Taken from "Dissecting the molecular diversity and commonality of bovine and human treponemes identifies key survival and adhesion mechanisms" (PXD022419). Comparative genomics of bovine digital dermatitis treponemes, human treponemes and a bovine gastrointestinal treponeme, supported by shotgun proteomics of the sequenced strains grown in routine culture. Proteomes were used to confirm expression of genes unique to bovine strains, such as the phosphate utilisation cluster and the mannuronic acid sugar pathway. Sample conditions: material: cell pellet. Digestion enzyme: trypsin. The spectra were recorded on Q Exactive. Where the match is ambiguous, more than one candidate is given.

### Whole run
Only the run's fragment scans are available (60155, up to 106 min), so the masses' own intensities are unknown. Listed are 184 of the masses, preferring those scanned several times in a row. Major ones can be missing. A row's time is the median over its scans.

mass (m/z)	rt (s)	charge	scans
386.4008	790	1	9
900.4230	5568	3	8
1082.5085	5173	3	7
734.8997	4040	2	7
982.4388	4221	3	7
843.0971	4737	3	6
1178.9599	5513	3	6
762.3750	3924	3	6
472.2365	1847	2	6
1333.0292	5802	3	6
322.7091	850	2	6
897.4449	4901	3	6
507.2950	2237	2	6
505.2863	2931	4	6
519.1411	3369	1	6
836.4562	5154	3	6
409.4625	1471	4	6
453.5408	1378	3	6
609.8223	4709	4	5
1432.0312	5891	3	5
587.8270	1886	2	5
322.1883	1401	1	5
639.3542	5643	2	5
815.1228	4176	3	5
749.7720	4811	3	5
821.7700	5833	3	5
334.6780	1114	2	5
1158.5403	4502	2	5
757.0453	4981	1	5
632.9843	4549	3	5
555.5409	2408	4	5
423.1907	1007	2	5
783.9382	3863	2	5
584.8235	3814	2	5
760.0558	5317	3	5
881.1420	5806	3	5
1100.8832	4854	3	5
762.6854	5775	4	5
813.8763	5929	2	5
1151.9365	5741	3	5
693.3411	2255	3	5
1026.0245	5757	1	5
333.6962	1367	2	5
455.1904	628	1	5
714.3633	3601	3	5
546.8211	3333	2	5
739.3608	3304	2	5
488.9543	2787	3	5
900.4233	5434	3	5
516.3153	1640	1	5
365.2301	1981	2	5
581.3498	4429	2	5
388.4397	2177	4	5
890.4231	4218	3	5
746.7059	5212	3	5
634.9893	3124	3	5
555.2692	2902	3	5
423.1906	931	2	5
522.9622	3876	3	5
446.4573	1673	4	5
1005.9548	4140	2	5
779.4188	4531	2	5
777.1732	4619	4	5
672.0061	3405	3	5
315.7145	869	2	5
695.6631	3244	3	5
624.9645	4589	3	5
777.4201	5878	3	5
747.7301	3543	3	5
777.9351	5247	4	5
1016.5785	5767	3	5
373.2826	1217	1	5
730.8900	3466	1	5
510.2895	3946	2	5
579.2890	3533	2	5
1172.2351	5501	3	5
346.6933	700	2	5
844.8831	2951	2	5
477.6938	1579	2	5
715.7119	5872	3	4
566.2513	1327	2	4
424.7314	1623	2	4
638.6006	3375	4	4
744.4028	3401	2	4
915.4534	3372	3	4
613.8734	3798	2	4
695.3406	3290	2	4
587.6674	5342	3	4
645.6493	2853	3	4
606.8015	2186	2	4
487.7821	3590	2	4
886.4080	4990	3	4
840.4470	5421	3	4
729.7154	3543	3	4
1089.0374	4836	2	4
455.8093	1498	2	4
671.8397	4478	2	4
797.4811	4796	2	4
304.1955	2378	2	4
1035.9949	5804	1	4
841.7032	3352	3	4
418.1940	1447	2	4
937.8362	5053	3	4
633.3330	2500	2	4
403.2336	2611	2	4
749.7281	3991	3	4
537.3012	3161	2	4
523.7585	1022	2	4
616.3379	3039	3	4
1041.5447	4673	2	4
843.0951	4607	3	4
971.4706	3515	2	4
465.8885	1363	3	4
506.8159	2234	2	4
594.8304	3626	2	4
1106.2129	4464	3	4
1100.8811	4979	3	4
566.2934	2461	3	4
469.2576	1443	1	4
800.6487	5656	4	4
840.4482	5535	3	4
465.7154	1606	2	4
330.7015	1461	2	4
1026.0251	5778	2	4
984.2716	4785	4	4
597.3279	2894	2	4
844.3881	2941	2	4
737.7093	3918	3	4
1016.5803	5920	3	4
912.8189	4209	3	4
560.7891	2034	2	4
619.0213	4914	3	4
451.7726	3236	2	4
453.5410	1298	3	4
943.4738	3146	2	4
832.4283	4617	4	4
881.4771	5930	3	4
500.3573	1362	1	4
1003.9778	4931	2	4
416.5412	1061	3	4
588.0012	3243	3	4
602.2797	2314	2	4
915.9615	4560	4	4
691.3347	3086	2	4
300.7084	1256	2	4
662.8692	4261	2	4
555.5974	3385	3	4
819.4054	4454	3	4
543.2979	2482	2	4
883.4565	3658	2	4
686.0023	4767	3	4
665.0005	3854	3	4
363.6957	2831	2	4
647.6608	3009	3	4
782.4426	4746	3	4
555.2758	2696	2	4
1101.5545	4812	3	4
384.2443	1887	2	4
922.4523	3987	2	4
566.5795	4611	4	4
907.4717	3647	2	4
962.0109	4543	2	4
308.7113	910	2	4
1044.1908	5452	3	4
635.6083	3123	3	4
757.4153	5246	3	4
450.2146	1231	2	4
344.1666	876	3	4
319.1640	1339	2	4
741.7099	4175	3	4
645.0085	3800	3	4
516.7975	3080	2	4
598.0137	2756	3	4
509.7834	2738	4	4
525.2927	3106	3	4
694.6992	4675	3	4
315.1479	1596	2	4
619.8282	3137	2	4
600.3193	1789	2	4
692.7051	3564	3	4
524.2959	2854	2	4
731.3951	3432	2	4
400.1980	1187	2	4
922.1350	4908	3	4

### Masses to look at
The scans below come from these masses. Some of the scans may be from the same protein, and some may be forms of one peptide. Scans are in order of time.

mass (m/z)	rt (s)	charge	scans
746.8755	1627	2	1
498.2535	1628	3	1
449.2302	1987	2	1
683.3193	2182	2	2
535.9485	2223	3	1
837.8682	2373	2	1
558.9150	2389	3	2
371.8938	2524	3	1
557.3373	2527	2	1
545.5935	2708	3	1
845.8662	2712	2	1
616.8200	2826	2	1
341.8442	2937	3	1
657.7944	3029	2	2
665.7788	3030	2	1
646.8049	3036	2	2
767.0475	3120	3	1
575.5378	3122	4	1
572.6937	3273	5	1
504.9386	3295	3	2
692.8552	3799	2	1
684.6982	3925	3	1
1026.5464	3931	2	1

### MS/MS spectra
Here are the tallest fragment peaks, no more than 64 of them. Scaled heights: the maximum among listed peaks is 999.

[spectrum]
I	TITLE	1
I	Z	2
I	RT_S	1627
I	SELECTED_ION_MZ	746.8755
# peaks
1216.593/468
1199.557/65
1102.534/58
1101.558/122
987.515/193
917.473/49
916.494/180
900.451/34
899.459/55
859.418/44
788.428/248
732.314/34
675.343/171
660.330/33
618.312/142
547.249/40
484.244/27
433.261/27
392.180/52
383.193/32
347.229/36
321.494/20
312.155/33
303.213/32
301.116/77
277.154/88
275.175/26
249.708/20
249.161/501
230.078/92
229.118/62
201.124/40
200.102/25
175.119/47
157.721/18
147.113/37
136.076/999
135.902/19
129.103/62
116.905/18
Interpretation: YLDNAQLNEERK 99%
Marked peaks: [(136.08, "immonium Y"), (249.16, "a2"), (1216.59, "y10"), (788.43, "y6"), (987.52, "y8"), (916.49, "y7"), (675.34, "y5"), (1101.56, "y9"), (230.08, "internal-DN"), (277.15, "b2"), (301.12, "internal-DNA"), (1199.56, "y10-NH3"), (229.12, "internal-LD"), (129.10, "y1-H2O"), (899.46, "y7-NH3"), (392.18, "b3"), (201.12, "internal-LD-CO"), (147.11, "y1"), (303.21, "y2"), (200.10, "internal-AQ")]

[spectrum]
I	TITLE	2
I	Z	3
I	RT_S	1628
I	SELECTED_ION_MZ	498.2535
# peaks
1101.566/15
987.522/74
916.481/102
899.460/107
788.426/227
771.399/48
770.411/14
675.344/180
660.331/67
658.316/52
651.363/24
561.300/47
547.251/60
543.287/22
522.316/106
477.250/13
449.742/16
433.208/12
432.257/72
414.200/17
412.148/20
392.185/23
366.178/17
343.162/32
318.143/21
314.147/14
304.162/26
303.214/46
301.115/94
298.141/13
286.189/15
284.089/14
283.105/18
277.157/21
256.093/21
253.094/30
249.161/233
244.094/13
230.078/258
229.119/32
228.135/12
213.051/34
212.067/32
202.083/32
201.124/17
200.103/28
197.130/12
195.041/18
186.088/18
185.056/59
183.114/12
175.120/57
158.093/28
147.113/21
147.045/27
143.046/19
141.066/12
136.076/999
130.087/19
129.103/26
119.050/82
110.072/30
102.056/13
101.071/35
The same neutral mass as scan 1, at another charge and at about the same time. The peaks in common include scan 1's b3, y1, y2, y5, y6, y7, y8 and y9.
Interpretation: YLDNAQLNEERK 99%
Marked peaks: [(136.08, "immonium Y"), (230.08, "internal-DN"), (249.16, "a2"), (788.43, "y6"), (675.34, "y5"), (899.46, "y7-NH3"), (916.48, "y7"), (301.12, "internal-DNA"), (987.52, "y8"), (432.26, "y3"), (658.32, "y5-NH3"), (771.40, "y6-NH3"), (561.30, "y4"), (303.21, "y2"), (101.07, "immonium Q"), (229.12, "internal-LD"), (202.08, "internal-DN-CO"), (343.16, "internal-LDN"), (158.09, "internal-NA-CO"), (200.10, "internal-AQ"), (129.10, "y1-H2O"), (392.19, "b3"), (543.29, "y4-H2O"), (277.16, "b2"), (147.11, "y1"), (130.09, "y1-NH3"), (186.09, "internal-NA"), (414.20, "internal-LDNA"), (201.12, "internal-LD-CO"), (449.74, "y7-H2O(2+)"), (286.19, "y2-NH3"), (1101.57, "y9"), (314.15, "internal-NAQ"), (770.41, "y6-H2O"), (102.06, "immonium E"), (244.09, "internal-NE"), (228.14, "internal-LN")]

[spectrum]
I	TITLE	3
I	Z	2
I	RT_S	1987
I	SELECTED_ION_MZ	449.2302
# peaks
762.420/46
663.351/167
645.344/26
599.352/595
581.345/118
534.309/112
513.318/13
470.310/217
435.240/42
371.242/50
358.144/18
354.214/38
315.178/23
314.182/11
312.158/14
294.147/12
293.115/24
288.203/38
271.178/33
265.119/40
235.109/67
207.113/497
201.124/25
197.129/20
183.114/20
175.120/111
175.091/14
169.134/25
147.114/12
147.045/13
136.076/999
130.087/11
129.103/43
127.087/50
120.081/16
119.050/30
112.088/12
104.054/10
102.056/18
Interpretation: AYEVM(+15.99)IR 99%
Marked peaks: [(136.08, "immonium Y"), (599.35, "y5-CH4SO"), (207.11, "a2"), (470.31, "y4-CH4SO"), (663.35, "y5"), (534.31, "y4"), (175.12, "y1"), (235.11, "b2"), (371.24, "y3-CH4SO"), (762.42, "y6-CH4SO"), (435.24, "y3"), (265.12, "internal-YE-CO"), (288.20, "y2"), (271.18, "y2-NH3"), (645.34, "y5-H2O"), (293.12, "internal-YE"), (102.06, "immonium E"), (112.09, "immonium R-NH3"), (104.05, "immonium M")]

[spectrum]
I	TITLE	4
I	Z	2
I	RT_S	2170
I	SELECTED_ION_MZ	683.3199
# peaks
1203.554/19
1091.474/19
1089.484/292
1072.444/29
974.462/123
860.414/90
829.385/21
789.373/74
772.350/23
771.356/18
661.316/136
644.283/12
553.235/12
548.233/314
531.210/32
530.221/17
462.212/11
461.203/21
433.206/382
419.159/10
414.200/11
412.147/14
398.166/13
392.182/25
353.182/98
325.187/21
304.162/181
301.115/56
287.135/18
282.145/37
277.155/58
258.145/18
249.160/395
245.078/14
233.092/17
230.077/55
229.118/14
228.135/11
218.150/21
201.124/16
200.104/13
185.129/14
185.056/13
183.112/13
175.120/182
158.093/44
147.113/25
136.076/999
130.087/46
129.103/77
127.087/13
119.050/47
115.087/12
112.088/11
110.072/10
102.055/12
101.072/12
Against scan 1, this peptide measures about 127.11 Da lighter. The peaks in common include that scan's b2 and b3. Moved by the same mass: that scan's y5 to 548.23 (y4 here), y6 to 661.32 (y5 here), y7 to 789.37 (y6 here), y8 to 860.41 (y7 here), y9 to 974.46 (y8 here).
Interpretation: YLDNAQLN(+0.98)EER 99%
Marked peaks: [(136.08, "immonium Y"), (249.16, "a2"), (433.21, "y3"), (548.23, "y4"), (1089.48, "y9"), (175.12, "y1"), (304.16, "y2"), (661.32, "y5"), (974.46, "y8"), (860.41, "y7"), (789.37, "y6"), (277.16, "b2"), (301.12, "internal-DNA"), (230.08, "internal-DN"), (158.09, "y1-NH3"), (531.21, "y4-NH3"), (392.18, "b3"), (772.35, "y6-NH3"), (287.14, "y2-NH3"), (530.22, "y4-H2O"), (201.12, "internal-LD-CO"), (245.08, "internal-N(+0.98)E"), (229.12, "internal-LD"), (200.10, "internal-AQ"), (102.06, "immonium E"), (101.07, "immonium Q"), (112.09, "immonium R-NH3"), (414.20, "internal-LDNA")]

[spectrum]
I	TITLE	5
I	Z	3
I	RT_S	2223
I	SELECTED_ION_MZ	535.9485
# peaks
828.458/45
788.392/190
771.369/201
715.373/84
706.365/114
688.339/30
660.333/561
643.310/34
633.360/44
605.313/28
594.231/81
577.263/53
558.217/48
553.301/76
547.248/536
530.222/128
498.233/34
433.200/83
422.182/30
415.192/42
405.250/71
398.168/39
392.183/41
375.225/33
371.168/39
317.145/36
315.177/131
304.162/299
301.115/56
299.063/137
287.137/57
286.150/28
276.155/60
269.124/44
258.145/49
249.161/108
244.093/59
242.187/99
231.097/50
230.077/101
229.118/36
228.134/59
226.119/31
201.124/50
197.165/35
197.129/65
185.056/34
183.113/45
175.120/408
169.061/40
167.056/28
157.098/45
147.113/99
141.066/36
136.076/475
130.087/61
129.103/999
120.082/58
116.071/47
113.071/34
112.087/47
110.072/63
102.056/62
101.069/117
Relative to scan 4, the neutral mass is about 240.20 Da heavier. Recurring here: that scan's y1, y2 and y3.
Interpretation: LKYLDNAQLNEER 99%
Marked peaks: [(660.33, "y5"), (547.25, "y4"), (136.08, "immonium Y"), (175.12, "y1"), (304.16, "y2"), (771.37, "y6-NH3"), (788.39, "y6"), (530.22, "y4-NH3"), (230.08, "internal-DN"), (242.19, "b2"), (433.20, "y3"), (405.25, "b3"), (102.06, "immonium E"), (244.09, "internal-NE"), (228.13, "internal-LN"), (287.14, "y2-NH3"), (301.12, "internal-DNA"), (201.12, "internal-LD-CO"), (112.09, "immonium R-NH3"), (633.36, "b5"), (415.19, "y3-H2O"), (392.18, "internal-YLD"), (229.12, "internal-LD"), (643.31, "y5-NH3"), (286.15, "y2-H2O")]

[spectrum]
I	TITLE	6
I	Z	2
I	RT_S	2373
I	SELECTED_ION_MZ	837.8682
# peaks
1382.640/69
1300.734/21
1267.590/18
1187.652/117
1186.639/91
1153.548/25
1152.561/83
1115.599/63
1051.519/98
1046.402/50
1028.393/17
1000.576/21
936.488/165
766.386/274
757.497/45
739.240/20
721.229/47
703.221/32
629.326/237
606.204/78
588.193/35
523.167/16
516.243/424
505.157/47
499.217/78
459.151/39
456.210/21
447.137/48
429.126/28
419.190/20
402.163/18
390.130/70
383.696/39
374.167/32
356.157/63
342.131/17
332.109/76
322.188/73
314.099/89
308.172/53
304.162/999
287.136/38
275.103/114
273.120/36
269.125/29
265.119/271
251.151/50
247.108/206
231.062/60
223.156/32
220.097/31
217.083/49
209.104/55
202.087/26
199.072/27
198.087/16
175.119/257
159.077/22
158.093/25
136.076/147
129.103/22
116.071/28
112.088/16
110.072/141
Interpretation: EYDDTDVAHLPDER 99%
Marked peaks: [(304.16, "y2"), (516.24, "y4"), (766.39, "y6"), (265.12, "a2"), (175.12, "y1"), (629.33, "y5"), (936.49, "y8"), (136.08, "immonium Y"), (110.07, "immonium H"), (275.10, "b2-H2O"), (1051.52, "y9"), (314.10, "internal-DDT-H2O"), (1152.56, "y10"), (606.20, "b5-H2O"), (499.22, "y4-NH3"), (332.11, "internal-DDT"), (322.19, "internal-AHL"), (390.13, "b3-H2O"), (231.06, "internal-DD"), (209.10, "internal-AH"), (308.17, "internal-VAH"), (251.15, "internal-HL"), (1046.40, "b9"), (217.08, "internal-DT"), (447.14, "internal-DDTD"), (721.23, "b6-H2O"), (505.16, "b4-H2O"), (287.14, "y2-NH3"), (223.16, "internal-HL-CO"), (199.07, "internal-DT-H2O"), (158.09, "y1-NH3"), (739.24, "b6"), (419.19, "y3"), (402.16, "y3-NH3"), (1267.59, "y11"), (1028.39, "b9-H2O"), (342.13, "internal-PDE"), (112.09, "immonium R-NH3"), (523.17, "b4")]

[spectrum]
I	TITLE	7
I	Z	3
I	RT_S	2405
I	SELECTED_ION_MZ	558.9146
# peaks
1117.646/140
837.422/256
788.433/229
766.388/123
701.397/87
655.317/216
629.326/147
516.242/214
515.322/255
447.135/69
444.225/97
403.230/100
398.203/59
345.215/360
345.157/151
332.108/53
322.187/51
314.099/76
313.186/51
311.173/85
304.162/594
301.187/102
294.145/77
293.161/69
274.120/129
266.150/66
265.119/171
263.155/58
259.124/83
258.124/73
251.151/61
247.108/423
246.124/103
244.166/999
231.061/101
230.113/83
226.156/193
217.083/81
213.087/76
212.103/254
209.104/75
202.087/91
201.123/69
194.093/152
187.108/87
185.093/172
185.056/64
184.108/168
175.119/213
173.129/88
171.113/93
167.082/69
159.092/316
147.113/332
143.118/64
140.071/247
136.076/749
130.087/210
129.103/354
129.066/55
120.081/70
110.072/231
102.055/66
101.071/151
Same neutral mass as scan 6, at another charge. The peaks in common include scan 6's y1, y2, y4, y5 and y6.
Interpretation: EYDDTDVAHLPDER 90%
Marked peaks: [(136.08, "immonium Y"), (304.16, "y2"), (837.42, "y7"), (110.07, "immonium H"), (516.24, "y4"), (175.12, "y1"), (265.12, "a2"), (629.33, "y5"), (766.39, "y6"), (314.10, "internal-DDT-H2O"), (447.14, "internal-DDTD"), (102.06, "a1"), (332.11, "internal-DDT"), (322.19, "internal-AHL")]
Probably mixed in: QTVSWAVTPK/2 at m/z 558.81, with y1 147.11, b2 230.11, y2 244.17, y3 345.22, y5 515.32, y6 701.40, y7 788.43

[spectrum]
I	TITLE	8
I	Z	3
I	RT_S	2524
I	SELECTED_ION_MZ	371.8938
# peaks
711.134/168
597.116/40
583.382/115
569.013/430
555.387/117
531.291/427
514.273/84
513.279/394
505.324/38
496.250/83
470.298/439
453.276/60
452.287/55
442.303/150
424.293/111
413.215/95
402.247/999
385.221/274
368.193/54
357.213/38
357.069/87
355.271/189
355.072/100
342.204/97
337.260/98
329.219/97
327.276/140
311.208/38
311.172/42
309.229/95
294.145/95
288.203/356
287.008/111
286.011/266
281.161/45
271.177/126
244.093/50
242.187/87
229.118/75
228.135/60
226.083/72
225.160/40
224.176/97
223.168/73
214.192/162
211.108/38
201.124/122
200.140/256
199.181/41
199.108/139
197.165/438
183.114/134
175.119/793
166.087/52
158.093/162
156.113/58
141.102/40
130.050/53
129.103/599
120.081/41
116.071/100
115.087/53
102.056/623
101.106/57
Interpretation: KIIDLENIR 99%
Marked peaks: [(402.25, "y3"), (175.12, "y1"), (102.06, "immonium E"), (470.30, "b4"), (531.29, "y4"), (513.28, "y4-H2O"), (288.20, "y2"), (385.22, "y3-NH3"), (200.14, "internal-NI-CO"), (355.27, "b3"), (214.19, "a2"), (158.09, "y1-NH3"), (442.30, "a4"), (327.28, "a3"), (271.18, "y2-NH3"), (201.12, "internal-ID-CO"), (555.39, "a5"), (583.38, "b5"), (337.26, "b3-H2O"), (224.18, "b2-H2O"), (342.20, "internal-IID"), (242.19, "b2"), (229.12, "internal-ID"), (226.08, "internal-EN-H2O"), (228.14, "internal-NI"), (453.28, "b4-NH3"), (101.11, "a1"), (452.29, "b4-H2O"), (244.09, "internal-EN"), (225.16, "b2-NH3")]

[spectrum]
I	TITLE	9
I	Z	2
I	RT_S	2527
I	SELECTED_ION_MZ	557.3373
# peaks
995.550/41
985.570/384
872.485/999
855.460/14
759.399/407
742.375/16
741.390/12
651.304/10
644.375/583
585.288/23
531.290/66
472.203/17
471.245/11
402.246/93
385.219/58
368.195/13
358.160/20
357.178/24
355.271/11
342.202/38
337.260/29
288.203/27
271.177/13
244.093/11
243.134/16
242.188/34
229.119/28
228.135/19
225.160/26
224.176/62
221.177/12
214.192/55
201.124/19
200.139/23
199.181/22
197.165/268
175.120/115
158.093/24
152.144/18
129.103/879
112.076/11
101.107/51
The same neutral mass as scan 8, at another charge and at about the same time. Recurring here: scan 8's b2, b3, y1, y2, y3 and y4.
Interpretation: KIIDLENIR 99%
Marked peaks: [(872.49, "y7"), (644.38, "y5"), (759.40, "y6"), (985.57, "y8"), (175.12, "y1"), (402.25, "y3"), (531.29, "y4"), (224.18, "b2-H2O"), (385.22, "y3-NH3"), (214.19, "a2"), (101.11, "a1"), (342.20, "internal-IID"), (242.19, "b2"), (337.26, "b3-H2O"), (229.12, "internal-ID"), (288.20, "y2"), (225.16, "b2-NH3"), (158.09, "y1-NH3"), (357.18, "internal-LEN"), (200.14, "internal-NI-CO"), (358.16, "internal-DLE"), (201.12, "internal-ID-CO"), (228.14, "internal-NI"), (472.20, "internal-DLEN"), (742.38, "y6-NH3"), (243.13, "internal-LE"), (855.46, "y7-NH3"), (271.18, "y2-NH3"), (741.39, "y6-H2O"), (471.25, "internal-IDLE"), (355.27, "b3"), (244.09, "internal-EN")]

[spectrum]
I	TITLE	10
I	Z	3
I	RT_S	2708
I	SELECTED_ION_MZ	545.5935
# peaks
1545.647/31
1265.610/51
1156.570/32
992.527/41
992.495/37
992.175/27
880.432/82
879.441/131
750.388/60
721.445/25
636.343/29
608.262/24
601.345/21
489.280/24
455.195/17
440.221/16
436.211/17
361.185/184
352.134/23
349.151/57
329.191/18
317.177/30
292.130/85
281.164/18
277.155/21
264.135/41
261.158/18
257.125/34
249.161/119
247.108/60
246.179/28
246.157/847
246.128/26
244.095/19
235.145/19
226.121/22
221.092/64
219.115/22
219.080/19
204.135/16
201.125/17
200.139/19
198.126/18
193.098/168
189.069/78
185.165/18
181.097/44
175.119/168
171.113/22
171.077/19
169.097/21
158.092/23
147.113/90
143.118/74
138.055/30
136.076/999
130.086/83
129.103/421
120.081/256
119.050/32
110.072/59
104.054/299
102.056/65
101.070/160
Interpretation: MGYQYIENFKN(+0.98)AR 99%
Marked peaks: [(136.08, "immonium Y"), (246.16, "y2"), (104.05, "immonium M"), (120.08, "immonium F"), (361.19, "y3"), (175.12, "y1"), (193.10, "internal-GY-CO"), (101.07, "immonium Q"), (879.44, "y7"), (249.16, "internal-YI-CO"), (292.13, "internal-YQ"), (189.07, "b2"), (102.06, "immonium E"), (221.09, "internal-GY"), (750.39, "y6"), (349.15, "internal-GYQ"), (181.10, "y3(2+)"), (264.14, "internal-YQ-CO"), (992.53, "y8"), (636.34, "y5"), (489.28, "y4"), (352.13, "b3"), (158.09, "y1-NH3"), (277.16, "internal-YI"), (244.10, "internal-EN"), (455.20, "internal-YQY"), (440.22, "y7(2+)")]

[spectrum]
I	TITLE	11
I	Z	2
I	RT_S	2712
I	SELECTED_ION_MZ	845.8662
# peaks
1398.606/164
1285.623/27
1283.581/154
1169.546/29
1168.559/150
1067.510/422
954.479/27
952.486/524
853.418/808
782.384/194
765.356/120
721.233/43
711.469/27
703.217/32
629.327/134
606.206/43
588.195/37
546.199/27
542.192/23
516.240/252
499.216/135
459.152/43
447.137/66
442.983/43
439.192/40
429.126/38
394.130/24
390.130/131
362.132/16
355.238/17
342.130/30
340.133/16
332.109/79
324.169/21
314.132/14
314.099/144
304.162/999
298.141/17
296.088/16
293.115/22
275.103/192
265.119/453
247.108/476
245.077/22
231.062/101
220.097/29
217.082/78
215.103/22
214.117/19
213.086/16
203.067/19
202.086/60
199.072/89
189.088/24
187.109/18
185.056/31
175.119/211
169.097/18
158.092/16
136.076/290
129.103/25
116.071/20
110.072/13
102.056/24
Relative to scan 7, this peptide measures about 16.00 Da heavier. Shared peaks include that scan's y1, y2, y4 and y5. Moved by the same mass: scan 7's y6 to 782.38, y7 to 853.42.
Interpretation: EYDDTDVAH(+15.99)LPDER 90%
Marked peaks: [(304.16, "y2"), (853.42, "y7"), (952.49, "y8"), (265.12, "a2"), (1067.51, "y9"), (136.08, "immonium Y"), (516.24, "y4"), (175.12, "y1"), (782.38, "y6"), (275.10, "b2-H2O"), (1398.61, "y12"), (1283.58, "y11"), (1168.56, "y10"), (314.10, "internal-DDT-H2O"), (499.22, "y4-NH3"), (629.33, "y5"), (390.13, "b3-H2O"), (765.36, "y6-NH3"), (231.06, "internal-DD"), (199.07, "internal-DT-H2O"), (332.11, "internal-DDT"), (217.08, "internal-DT"), (447.14, "internal-DDTD"), (721.23, "b6-H2O"), (606.21, "b5-H2O"), (439.19, "internal-DVAH(+15.99)"), (342.13, "internal-PDE"), (102.06, "a1"), (189.09, "internal-DT-CO"), (245.08, "internal-DE"), (293.12, "b2"), (215.10, "internal-DV"), (324.17, "internal-VAH(+15.99)"), (203.07, "internal-DD-CO"), (187.11, "internal-DV-CO"), (213.09, "internal-PD"), (158.09, "y1-NH3"), (110.07, "immonium H")]

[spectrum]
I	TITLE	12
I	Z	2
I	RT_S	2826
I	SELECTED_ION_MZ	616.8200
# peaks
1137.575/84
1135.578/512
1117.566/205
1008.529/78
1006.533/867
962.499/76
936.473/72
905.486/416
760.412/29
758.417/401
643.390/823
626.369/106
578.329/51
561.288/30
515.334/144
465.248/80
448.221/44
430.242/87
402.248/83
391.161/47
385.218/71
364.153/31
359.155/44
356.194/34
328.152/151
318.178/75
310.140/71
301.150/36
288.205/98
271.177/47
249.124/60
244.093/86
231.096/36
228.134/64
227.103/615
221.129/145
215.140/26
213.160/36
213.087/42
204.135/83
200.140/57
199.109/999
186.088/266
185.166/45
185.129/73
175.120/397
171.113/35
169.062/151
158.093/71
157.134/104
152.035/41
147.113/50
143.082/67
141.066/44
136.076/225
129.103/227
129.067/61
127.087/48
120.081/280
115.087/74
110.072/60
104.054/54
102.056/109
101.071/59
Interpretation: PETFDQLNIR 99%
Marked peaks: [(199.11, "a2"), (1006.53, "y8"), (643.39, "y5"), (227.10, "b2"), (1135.58, "y9"), (905.49, "y7"), (758.42, "y6"), (175.12, "y1"), (120.08, "immonium F"), (1117.57, "y9-H2O"), (328.15, "b3"), (221.13, "internal-TF-CO"), (515.33, "y4"), (102.06, "immonium E"), (626.37, "y5-NH3"), (288.21, "y2"), (244.09, "internal-DQ"), (402.25, "y3"), (310.14, "b3-H2O"), (158.09, "y1-NH3"), (385.22, "y3-NH3"), (228.13, "internal-LN"), (249.12, "internal-TF"), (101.07, "immonium Q"), (200.14, "internal-LN-CO"), (391.16, "internal-FDQ"), (271.18, "y2-NH3"), (213.09, "internal-ET-H2O"), (231.10, "internal-ET"), (356.19, "internal-QLN"), (364.15, "internal-TFD")]

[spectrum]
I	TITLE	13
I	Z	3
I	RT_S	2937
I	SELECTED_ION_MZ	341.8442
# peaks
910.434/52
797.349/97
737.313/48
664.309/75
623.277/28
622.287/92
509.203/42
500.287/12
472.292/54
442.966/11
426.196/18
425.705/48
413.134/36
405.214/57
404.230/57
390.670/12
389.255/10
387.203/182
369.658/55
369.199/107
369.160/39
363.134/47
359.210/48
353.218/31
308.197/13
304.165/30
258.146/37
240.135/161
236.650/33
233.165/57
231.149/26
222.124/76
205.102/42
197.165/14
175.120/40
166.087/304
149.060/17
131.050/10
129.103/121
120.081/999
Interpretation: IIDLENIR plus a calcium ion in place of two protons (+37.947 Da), site not determined 20%; or IIDIENIR plus a calcium ion in place of two protons (+37.947 Da), site not determined 20%
Marked peaks for the first candidate: [(797.35, "y6"), (622.29, "b5"), (664.31, "y5-H2O"), (910.43, "y7"), (175.12, "y1"), (390.67, "y6-NH3(2+)")]

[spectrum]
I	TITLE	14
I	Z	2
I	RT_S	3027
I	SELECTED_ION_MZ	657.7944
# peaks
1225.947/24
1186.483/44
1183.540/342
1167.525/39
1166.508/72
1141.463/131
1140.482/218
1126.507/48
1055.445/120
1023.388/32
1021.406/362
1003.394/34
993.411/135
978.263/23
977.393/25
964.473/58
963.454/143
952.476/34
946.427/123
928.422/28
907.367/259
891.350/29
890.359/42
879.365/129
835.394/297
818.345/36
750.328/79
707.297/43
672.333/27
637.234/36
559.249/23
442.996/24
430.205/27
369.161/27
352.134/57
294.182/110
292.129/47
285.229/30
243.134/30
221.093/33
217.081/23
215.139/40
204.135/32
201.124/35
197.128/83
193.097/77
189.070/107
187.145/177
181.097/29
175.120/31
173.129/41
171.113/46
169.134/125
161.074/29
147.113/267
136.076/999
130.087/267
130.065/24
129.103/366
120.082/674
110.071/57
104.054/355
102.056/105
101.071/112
Against scan 10, this peptide measures about 320.18 Da lighter. Recurring here: scan 10's b2 and b3. Moved by the same mass: that scan's y7 to 559.25 (y4 here), y8 to 672.33 (y5 here).
Interpretation: MGYQYIENFK with a sodium ion in place of a proton (+21.982 Da) (unlocalised) 90%
Marked peaks: [(136.08, "immonium Y"), (120.08, "immonium F"), (129.10, "y1-H2O"), (1021.41, "b8"), (104.05, "immonium M"), (1183.54, "y9"), (835.39, "y6"), (130.09, "y1-NH3"), (147.11, "y1"), (907.37, "b7"), (963.45, "y7"), (993.41, "a8"), (879.37, "a7"), (946.43, "y7-NH3"), (101.07, "immonium Q"), (294.18, "y2"), (189.07, "b2"), (193.10, "internal-GY-CO"), (1166.51, "y9-NH3"), (352.13, "b3"), (1126.51, "y8"), (292.13, "internal-YQ"), (1003.39, "b8-H2O"), (221.09, "internal-GY"), (161.07, "a2"), (672.33, "y5"), (559.25, "y4")]

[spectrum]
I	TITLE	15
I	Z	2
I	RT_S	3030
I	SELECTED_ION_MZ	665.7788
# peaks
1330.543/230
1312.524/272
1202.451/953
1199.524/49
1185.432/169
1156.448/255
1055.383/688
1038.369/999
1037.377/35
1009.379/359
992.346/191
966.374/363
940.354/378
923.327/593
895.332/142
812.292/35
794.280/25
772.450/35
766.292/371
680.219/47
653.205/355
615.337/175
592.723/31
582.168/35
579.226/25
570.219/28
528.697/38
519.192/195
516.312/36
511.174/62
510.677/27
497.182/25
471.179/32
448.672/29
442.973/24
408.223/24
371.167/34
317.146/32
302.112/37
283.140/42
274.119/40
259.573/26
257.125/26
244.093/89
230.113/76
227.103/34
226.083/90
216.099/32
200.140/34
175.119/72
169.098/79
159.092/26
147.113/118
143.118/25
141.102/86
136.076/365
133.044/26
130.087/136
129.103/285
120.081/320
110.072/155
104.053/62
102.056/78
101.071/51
Interpretation: no peptide assigned

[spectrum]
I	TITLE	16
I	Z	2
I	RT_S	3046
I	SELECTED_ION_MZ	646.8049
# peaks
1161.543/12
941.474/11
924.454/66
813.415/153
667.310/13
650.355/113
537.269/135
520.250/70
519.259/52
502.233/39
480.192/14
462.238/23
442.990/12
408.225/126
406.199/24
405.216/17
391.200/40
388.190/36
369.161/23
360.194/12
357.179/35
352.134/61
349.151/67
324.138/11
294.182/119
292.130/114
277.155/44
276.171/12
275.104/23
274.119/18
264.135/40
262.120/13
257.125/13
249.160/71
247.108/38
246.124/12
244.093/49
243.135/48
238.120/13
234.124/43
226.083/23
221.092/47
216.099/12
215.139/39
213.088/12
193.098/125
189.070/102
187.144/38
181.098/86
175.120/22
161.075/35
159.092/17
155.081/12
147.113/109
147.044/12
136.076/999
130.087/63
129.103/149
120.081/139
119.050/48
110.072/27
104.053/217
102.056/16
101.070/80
Against scan 14, the neutral mass is about 21.98 Da lighter. The peaks in common include that scan's b2, b3, y1 and y2. Shifted by that mass: scan 14's y4 to 537.27, y5 to 650.36, y6 to 813.42, y7 to 941.47.
Interpretation: MGYQYIENFK 99%
Marked peaks: [(136.08, "immonium Y"), (104.05, "immonium M"), (813.42, "y6"), (129.10, "y1-H2O"), (120.08, "immonium F"), (537.27, "y4"), (408.23, "y3"), (193.10, "internal-GY-CO"), (294.18, "y2"), (292.13, "internal-YQ"), (650.36, "y5"), (147.11, "y1"), (189.07, "b2"), (101.07, "immonium Q"), (349.15, "internal-GYQ"), (924.45, "y7-NH3"), (130.09, "y1-NH3"), (352.13, "b3"), (519.26, "y4-H2O"), (244.09, "internal-EN"), (243.14, "internal-IE"), (221.09, "internal-GY"), (277.16, "y2-NH3"), (234.12, "internal-NF-CO"), (264.14, "internal-YQ-CO"), (391.20, "y3-NH3"), (215.14, "internal-IE-CO"), (388.19, "internal-YIE-H2O"), (357.18, "internal-IEN"), (161.08, "a2"), (406.20, "internal-YIE"), (226.08, "internal-EN-H2O"), (462.24, "y7-H2O(2+)"), (405.22, "internal-QYI"), (102.06, "immonium E"), (480.19, "b4"), (262.12, "internal-NF"), (216.10, "internal-EN-CO"), (276.17, "y2-H2O"), (324.14, "a3"), (941.47, "y7")]

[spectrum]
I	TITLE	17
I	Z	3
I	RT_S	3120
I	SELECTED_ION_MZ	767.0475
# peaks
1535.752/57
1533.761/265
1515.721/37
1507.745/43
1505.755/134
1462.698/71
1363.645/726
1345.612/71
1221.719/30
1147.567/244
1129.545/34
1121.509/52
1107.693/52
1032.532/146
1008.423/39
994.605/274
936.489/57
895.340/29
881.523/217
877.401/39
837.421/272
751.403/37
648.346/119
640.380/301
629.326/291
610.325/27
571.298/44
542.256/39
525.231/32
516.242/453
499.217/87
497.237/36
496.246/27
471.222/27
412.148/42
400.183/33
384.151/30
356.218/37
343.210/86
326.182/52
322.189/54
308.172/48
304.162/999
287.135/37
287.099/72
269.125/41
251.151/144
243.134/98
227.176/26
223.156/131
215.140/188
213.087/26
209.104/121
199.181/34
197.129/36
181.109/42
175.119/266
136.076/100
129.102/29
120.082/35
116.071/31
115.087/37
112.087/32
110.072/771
Against scan 7, the neutral mass is about 624.40 Da heavier. The peaks in common include that scan's y1, y2, y4, y5 and y7.
Interpretation: ELLLREYDDTDVAHLPDER 99%
Marked peaks: [(304.16, "y2"), (110.07, "immonium H"), (1363.65, "b11"), (516.24, "y4"), (629.33, "y5"), (837.42, "y7"), (175.12, "y1"), (1533.76, "b13"), (1147.57, "b9"), (215.14, "a2"), (1032.53, "b8"), (251.15, "internal-HL"), (1505.76, "a13"), (223.16, "internal-HL-CO"), (209.10, "internal-AH"), (136.08, "immonium Y"), (243.13, "b2"), (499.22, "y4-NH3"), (1462.70, "b12"), (936.49, "y8"), (322.19, "internal-AHL"), (308.17, "internal-VAH"), (181.11, "internal-AH-CO"), (287.14, "y2-NH3"), (1515.72, "b13-H2O"), (356.22, "b3"), (199.18, "internal-LL-CO"), (1129.55, "b9-H2O"), (112.09, "immonium R-NH3"), (227.18, "internal-LL"), (213.09, "internal-PD")]

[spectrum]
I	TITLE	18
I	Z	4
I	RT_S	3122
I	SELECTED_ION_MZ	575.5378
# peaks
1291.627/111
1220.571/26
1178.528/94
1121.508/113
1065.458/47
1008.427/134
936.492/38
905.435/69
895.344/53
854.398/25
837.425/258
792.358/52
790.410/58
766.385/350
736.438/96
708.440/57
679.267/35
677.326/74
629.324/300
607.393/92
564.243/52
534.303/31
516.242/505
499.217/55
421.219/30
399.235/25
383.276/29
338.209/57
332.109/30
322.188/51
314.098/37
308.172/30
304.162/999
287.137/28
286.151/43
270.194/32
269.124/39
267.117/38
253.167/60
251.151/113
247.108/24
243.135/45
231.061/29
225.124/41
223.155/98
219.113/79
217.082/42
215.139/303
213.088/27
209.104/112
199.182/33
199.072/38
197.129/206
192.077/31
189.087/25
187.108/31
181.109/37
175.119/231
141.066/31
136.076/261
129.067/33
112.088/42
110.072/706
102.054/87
The same neutral mass as scan 17, in a different charge state and at about the same time. The peaks in common include scan 17's b2, y1, y2, y4, y5, y7 and y8.
Interpretation: ELLLREYDDTDVAHLPDER 90%
Marked peaks: [(304.16, "y2"), (110.07, "immonium H"), (516.24, "y4"), (766.39, "y6"), (215.14, "a2"), (629.32, "y5"), (136.08, "immonium Y"), (837.43, "y7"), (175.12, "y1"), (251.15, "internal-HL"), (209.10, "internal-AH"), (223.16, "internal-HL-CO"), (736.44, "b6-H2O"), (607.39, "b5-H2O"), (102.05, "a1"), (338.21, "b3-H2O"), (499.22, "y4-NH3"), (564.24, "internal-REYD"), (322.19, "internal-AHL"), (243.14, "b2"), (286.15, "y2-H2O"), (217.08, "internal-DT"), (112.09, "immonium R-NH3"), (225.12, "b2-H2O"), (199.07, "internal-DT-H2O"), (936.49, "y8"), (181.11, "internal-AH-CO"), (314.10, "internal-DDT-H2O"), (270.19, "internal-LR"), (332.11, "internal-DDT"), (308.17, "internal-VAH"), (383.28, "internal-LLR"), (231.06, "internal-DD"), (287.14, "y2-NH3"), (213.09, "internal-PD"), (399.24, "internal-LRE"), (189.09, "internal-DT-CO")]

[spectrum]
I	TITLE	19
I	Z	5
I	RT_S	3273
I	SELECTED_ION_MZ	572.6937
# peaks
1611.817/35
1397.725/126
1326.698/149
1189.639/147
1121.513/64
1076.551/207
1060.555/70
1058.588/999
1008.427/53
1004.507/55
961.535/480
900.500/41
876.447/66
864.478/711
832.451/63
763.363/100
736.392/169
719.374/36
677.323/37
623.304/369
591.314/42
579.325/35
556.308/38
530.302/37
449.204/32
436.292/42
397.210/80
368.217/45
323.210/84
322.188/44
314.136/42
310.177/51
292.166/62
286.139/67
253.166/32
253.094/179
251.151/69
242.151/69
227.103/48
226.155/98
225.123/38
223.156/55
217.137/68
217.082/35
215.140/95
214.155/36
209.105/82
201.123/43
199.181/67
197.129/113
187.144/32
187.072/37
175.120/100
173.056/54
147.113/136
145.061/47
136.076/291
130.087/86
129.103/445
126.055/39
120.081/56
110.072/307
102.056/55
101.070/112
Relative to scan 18, the neutral mass is about 560.31 Da heavier. Shared peaks include that scan's y1. Shifted by that mass: that scan's y2 to 864.48 (y6 here), y4 to 1076.55 (y8 here), y5 to 1189.64 (y9 here), y6 to 1326.70 (y10 here), y7 to 1397.73 (y11 here).
Interpretation: ELLLREYDDTDVAHLPDERYQLR 90%
Marked peaks: [(864.48, "y6"), (110.07, "immonium H"), (136.08, "immonium Y"), (1076.55, "y8"), (1326.70, "y10"), (1189.64, "y9"), (1397.73, "y11"), (101.07, "immonium Q"), (175.12, "y1"), (215.14, "a2"), (397.21, "y9(3+)"), (102.06, "a1"), (368.22, "y5(2+)"), (322.19, "internal-AHL"), (900.50, "b7-NH3"), (225.12, "b2-H2O"), (579.33, "y4"), (1611.82, "y13")]
Probably mixed in: GDIYKGELQLIPPKLPESYK/4 at m/z 572.82, with y1 147.11, b2 173.06, b3 286.14, y2 310.18, b4 449.20, y5 623.30, y6 736.39, b7 763.36, b8 876.45, y8 961.54, b9 1004.51, y9 1058.59

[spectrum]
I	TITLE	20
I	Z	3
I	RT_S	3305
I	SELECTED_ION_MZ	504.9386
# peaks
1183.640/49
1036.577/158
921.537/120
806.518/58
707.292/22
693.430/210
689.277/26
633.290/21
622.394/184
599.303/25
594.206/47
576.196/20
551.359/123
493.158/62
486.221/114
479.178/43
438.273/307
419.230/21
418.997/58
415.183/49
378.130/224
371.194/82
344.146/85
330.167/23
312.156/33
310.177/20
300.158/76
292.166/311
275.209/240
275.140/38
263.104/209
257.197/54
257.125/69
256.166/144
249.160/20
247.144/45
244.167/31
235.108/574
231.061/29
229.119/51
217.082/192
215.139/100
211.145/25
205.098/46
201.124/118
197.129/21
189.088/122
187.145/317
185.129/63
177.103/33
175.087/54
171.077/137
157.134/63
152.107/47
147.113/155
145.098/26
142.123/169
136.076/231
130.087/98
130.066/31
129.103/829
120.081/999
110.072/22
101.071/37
Interpretation: ITDFDDLAAIYKK 99%
Marked peaks: [(120.08, "immonium F"), (129.10, "y1-H2O"), (235.11, "internal-DF-CO"), (187.15, "a2"), (292.17, "internal-YK"), (438.27, "y3"), (275.21, "y2"), (136.08, "immonium Y"), (378.13, "internal-DFD"), (693.43, "y6"), (263.10, "internal-DF"), (217.08, "internal-TD"), (622.39, "y5"), (1036.58, "y9"), (147.11, "y1"), (256.17, "internal-LAA"), (551.36, "y4"), (189.09, "internal-TD-CO"), (921.54, "y8"), (201.12, "internal-DL-CO"), (215.14, "b2"), (130.09, "y1-NH3"), (344.15, "internal-DDL"), (371.19, "internal-DLAA"), (300.16, "internal-DLA"), (157.13, "internal-LA-CO"), (185.13, "internal-LA"), (493.16, "internal-DFDD"), (806.52, "y7"), (257.20, "y2-H2O"), (229.12, "internal-DL"), (1183.64, "y10"), (415.18, "internal-DDLA"), (479.18, "internal-TDFD"), (312.16, "b3-H2O"), (231.06, "internal-DD"), (689.28, "b6-H2O"), (330.17, "b3"), (707.29, "b6"), (419.23, "internal-AAIY"), (197.13, "b2-H2O")]

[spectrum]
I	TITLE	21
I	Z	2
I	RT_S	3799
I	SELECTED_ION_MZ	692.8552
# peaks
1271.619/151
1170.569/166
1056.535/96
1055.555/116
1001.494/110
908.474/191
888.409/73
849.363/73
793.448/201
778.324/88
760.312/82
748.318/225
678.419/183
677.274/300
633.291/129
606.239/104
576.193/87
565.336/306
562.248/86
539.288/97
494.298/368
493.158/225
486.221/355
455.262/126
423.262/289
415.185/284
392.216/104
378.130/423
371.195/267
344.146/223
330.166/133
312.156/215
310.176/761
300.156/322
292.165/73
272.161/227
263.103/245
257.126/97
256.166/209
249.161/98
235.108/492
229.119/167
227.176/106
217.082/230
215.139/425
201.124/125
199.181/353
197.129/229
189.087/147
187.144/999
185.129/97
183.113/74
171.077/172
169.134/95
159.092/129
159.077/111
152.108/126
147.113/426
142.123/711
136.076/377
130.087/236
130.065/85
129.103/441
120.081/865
Compared with scan 20, the neutral mass is about 128.10 Da lighter. Recurring here: scan 20's b2, b3 and y1. Shifted by that mass: scan 20's y3 to 310.18 (y2 here), y4 to 423.26 (y3 here), y5 to 494.30 (y4 here), y6 to 565.34 (y5 here), y7 to 678.42 (y6 here).
Interpretation: ITDFDDLAAIYK 99%
Marked peaks: [(187.14, "a2"), (120.08, "immonium F"), (310.18, "y2"), (235.11, "internal-DF-CO"), (129.10, "y1-H2O"), (147.11, "y1"), (215.14, "b2"), (378.13, "internal-DFD"), (136.08, "immonium Y"), (494.30, "y4"), (300.16, "internal-DLA"), (565.34, "y5"), (423.26, "y3"), (415.19, "internal-DDLA"), (371.20, "internal-DLAA"), (263.10, "internal-DF"), (130.09, "y1-NH3"), (217.08, "internal-TD"), (197.13, "b2-H2O"), (493.16, "internal-DFDD"), (344.15, "internal-DDL"), (312.16, "b3-H2O"), (256.17, "internal-LAA"), (793.45, "y7"), (908.47, "y8"), (678.42, "y6"), (229.12, "internal-DL"), (1170.57, "y10"), (1271.62, "y11"), (189.09, "internal-TD-CO"), (330.17, "b3"), (201.12, "internal-DL-CO"), (185.13, "internal-LA"), (292.17, "y2-H2O")]

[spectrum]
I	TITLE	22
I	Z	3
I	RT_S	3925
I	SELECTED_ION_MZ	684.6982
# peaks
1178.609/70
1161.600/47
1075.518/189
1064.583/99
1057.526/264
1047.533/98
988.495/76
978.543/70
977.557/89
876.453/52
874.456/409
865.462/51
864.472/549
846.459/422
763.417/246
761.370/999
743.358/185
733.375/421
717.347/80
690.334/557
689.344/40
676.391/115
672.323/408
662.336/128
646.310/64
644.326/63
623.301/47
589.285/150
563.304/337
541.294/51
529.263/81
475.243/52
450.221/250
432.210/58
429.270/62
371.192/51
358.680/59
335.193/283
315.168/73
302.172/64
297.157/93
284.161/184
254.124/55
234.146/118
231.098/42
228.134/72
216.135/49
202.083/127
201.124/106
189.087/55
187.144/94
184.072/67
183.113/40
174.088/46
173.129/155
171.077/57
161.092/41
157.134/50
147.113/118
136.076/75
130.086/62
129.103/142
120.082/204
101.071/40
Interpretation: NRGFNTAINSLTSILDTSK 50%; or NRGFNTAINSITSILDTSK 50%
Marked peaks for the first candidate: [(761.37, "b7"), (690.33, "b6"), (864.47, "y8"), (846.46, "y8-H2O"), (733.38, "a7"), (874.46, "b8"), (672.32, "b6-H2O"), (563.30, "y5"), (335.19, "y3"), (1057.53, "b10-H2O"), (450.22, "y4"), (763.42, "y7"), (120.08, "immonium F"), (1075.52, "b10"), (743.36, "b7-H2O"), (284.16, "internal-SLT-H2O"), (173.13, "internal-SL-CO"), (589.29, "b5"), (129.10, "y1-H2O"), (662.34, "a6"), (202.08, "internal-NS"), (234.15, "y2"), (147.11, "y1"), (676.39, "y6"), (201.12, "internal-SL"), (1064.58, "y10"), (1047.53, "a10"), (297.16, "internal-INS-H2O"), (977.56, "y9"), (529.26, "b10-H2O(2+)"), (988.50, "b9"), (315.17, "internal-INS"), (228.13, "internal-IN"), (184.07, "internal-NS-H2O"), (302.17, "internal-SLT"), (130.09, "y1-NH3"), (432.21, "y4-H2O"), (171.08, "internal-TS-H2O"), (189.09, "internal-TS"), (254.12, "b2-NH3"), (475.24, "b4"), (216.14, "y2-H2O"), (1161.60, "y11-NH3"), (174.09, "internal-NS-CO"), (161.09, "internal-TS-CO"), (183.11, "internal-SL-H2O")]

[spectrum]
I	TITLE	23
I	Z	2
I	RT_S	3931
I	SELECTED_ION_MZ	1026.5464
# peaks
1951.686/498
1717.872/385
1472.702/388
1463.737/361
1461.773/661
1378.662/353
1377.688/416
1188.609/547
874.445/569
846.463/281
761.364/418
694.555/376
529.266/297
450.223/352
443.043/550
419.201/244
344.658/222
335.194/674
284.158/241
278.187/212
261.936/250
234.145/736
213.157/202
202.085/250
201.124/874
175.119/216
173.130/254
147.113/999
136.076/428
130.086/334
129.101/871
Interpretation: NRGFNTAINSLTSILDTSK 45%; or NRGFNTAINSITSILDTSK 45%
Marked peaks for the first candidate: [(147.11, "y1"), (201.12, "internal-SL"), (129.10, "y1-H2O"), (234.15, "y2"), (335.19, "y3"), (874.45, "b8"), (1188.61, "b11"), (761.36, "b7"), (1717.87, "b16"), (450.22, "y4"), (130.09, "y1-NH3"), (529.27, "b10-H2O(2+)"), (846.46, "y8-H2O"), (173.13, "internal-SL-CO")]

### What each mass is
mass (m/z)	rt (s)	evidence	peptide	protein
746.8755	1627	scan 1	YLDNAQLNEERK	cfpA
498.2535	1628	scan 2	YLDNAQLNEERK	cfpA
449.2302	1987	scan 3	AYEVM(+15.99)IR	cfpA
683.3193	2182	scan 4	YLDNAQLN(+0.98)EER	cfpA
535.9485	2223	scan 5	LKYLDNAQLNEER	cfpA
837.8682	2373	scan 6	EYDDTDVAHLPDER	cfpA
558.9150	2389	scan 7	EYDDTDVAHLPDER	cfpA
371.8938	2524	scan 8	KIIDLENIR	cfpA
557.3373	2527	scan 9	KIIDLENIR	cfpA
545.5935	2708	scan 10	MGYQYIENFKN(+0.98)AR	cfpA
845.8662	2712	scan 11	EYDDTDVAH(+15.99)LPDER	cfpA
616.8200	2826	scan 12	PETFDQLNIR	cfpA
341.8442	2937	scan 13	IIDLENIR with a calcium ion in place of two protons (+37.947 Da) (unlocalised) (only a guess)	cfpA, if the peptide is right
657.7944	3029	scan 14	MGYQYIENFK, carrying a sodium ion in place of a proton (+21.982 Da) at an undetermined site	cfpA
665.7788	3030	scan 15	not assigned	-
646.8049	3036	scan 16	MGYQYIENFK	cfpA
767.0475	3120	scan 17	ELLLREYDDTDVAHLPDER	cfpA
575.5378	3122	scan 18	ELLLREYDDTDVAHLPDER	cfpA
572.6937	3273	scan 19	ELLLREYDDTDVAHLPDERYQLR	cfpA
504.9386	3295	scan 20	ITDFDDLAAIYKK	cfpA
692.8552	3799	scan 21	ITDFDDLAAIYK	cfpA
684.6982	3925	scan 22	NRGFNTAINSLTSILDTSK (I or L uncertain)	cfpA
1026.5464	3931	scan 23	NRGFNTAINSLTSILDTSK (I or L uncertain)	cfpA

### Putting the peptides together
- Scans 1, 2, 3, 4, 5, 6, 7, 8, 9, 10, 11, 12, 14, 16, 17, 18, 19, 20, 21, 22 and 23: 14 peptides of Cytochrome C oxidase subunit II (cfpA, A0A0B7GZM6, Treponema phagedenis). These scans cover residues 312-321, 326-410 and 436-448 of its 679 residues. Scan 13 may belong here too.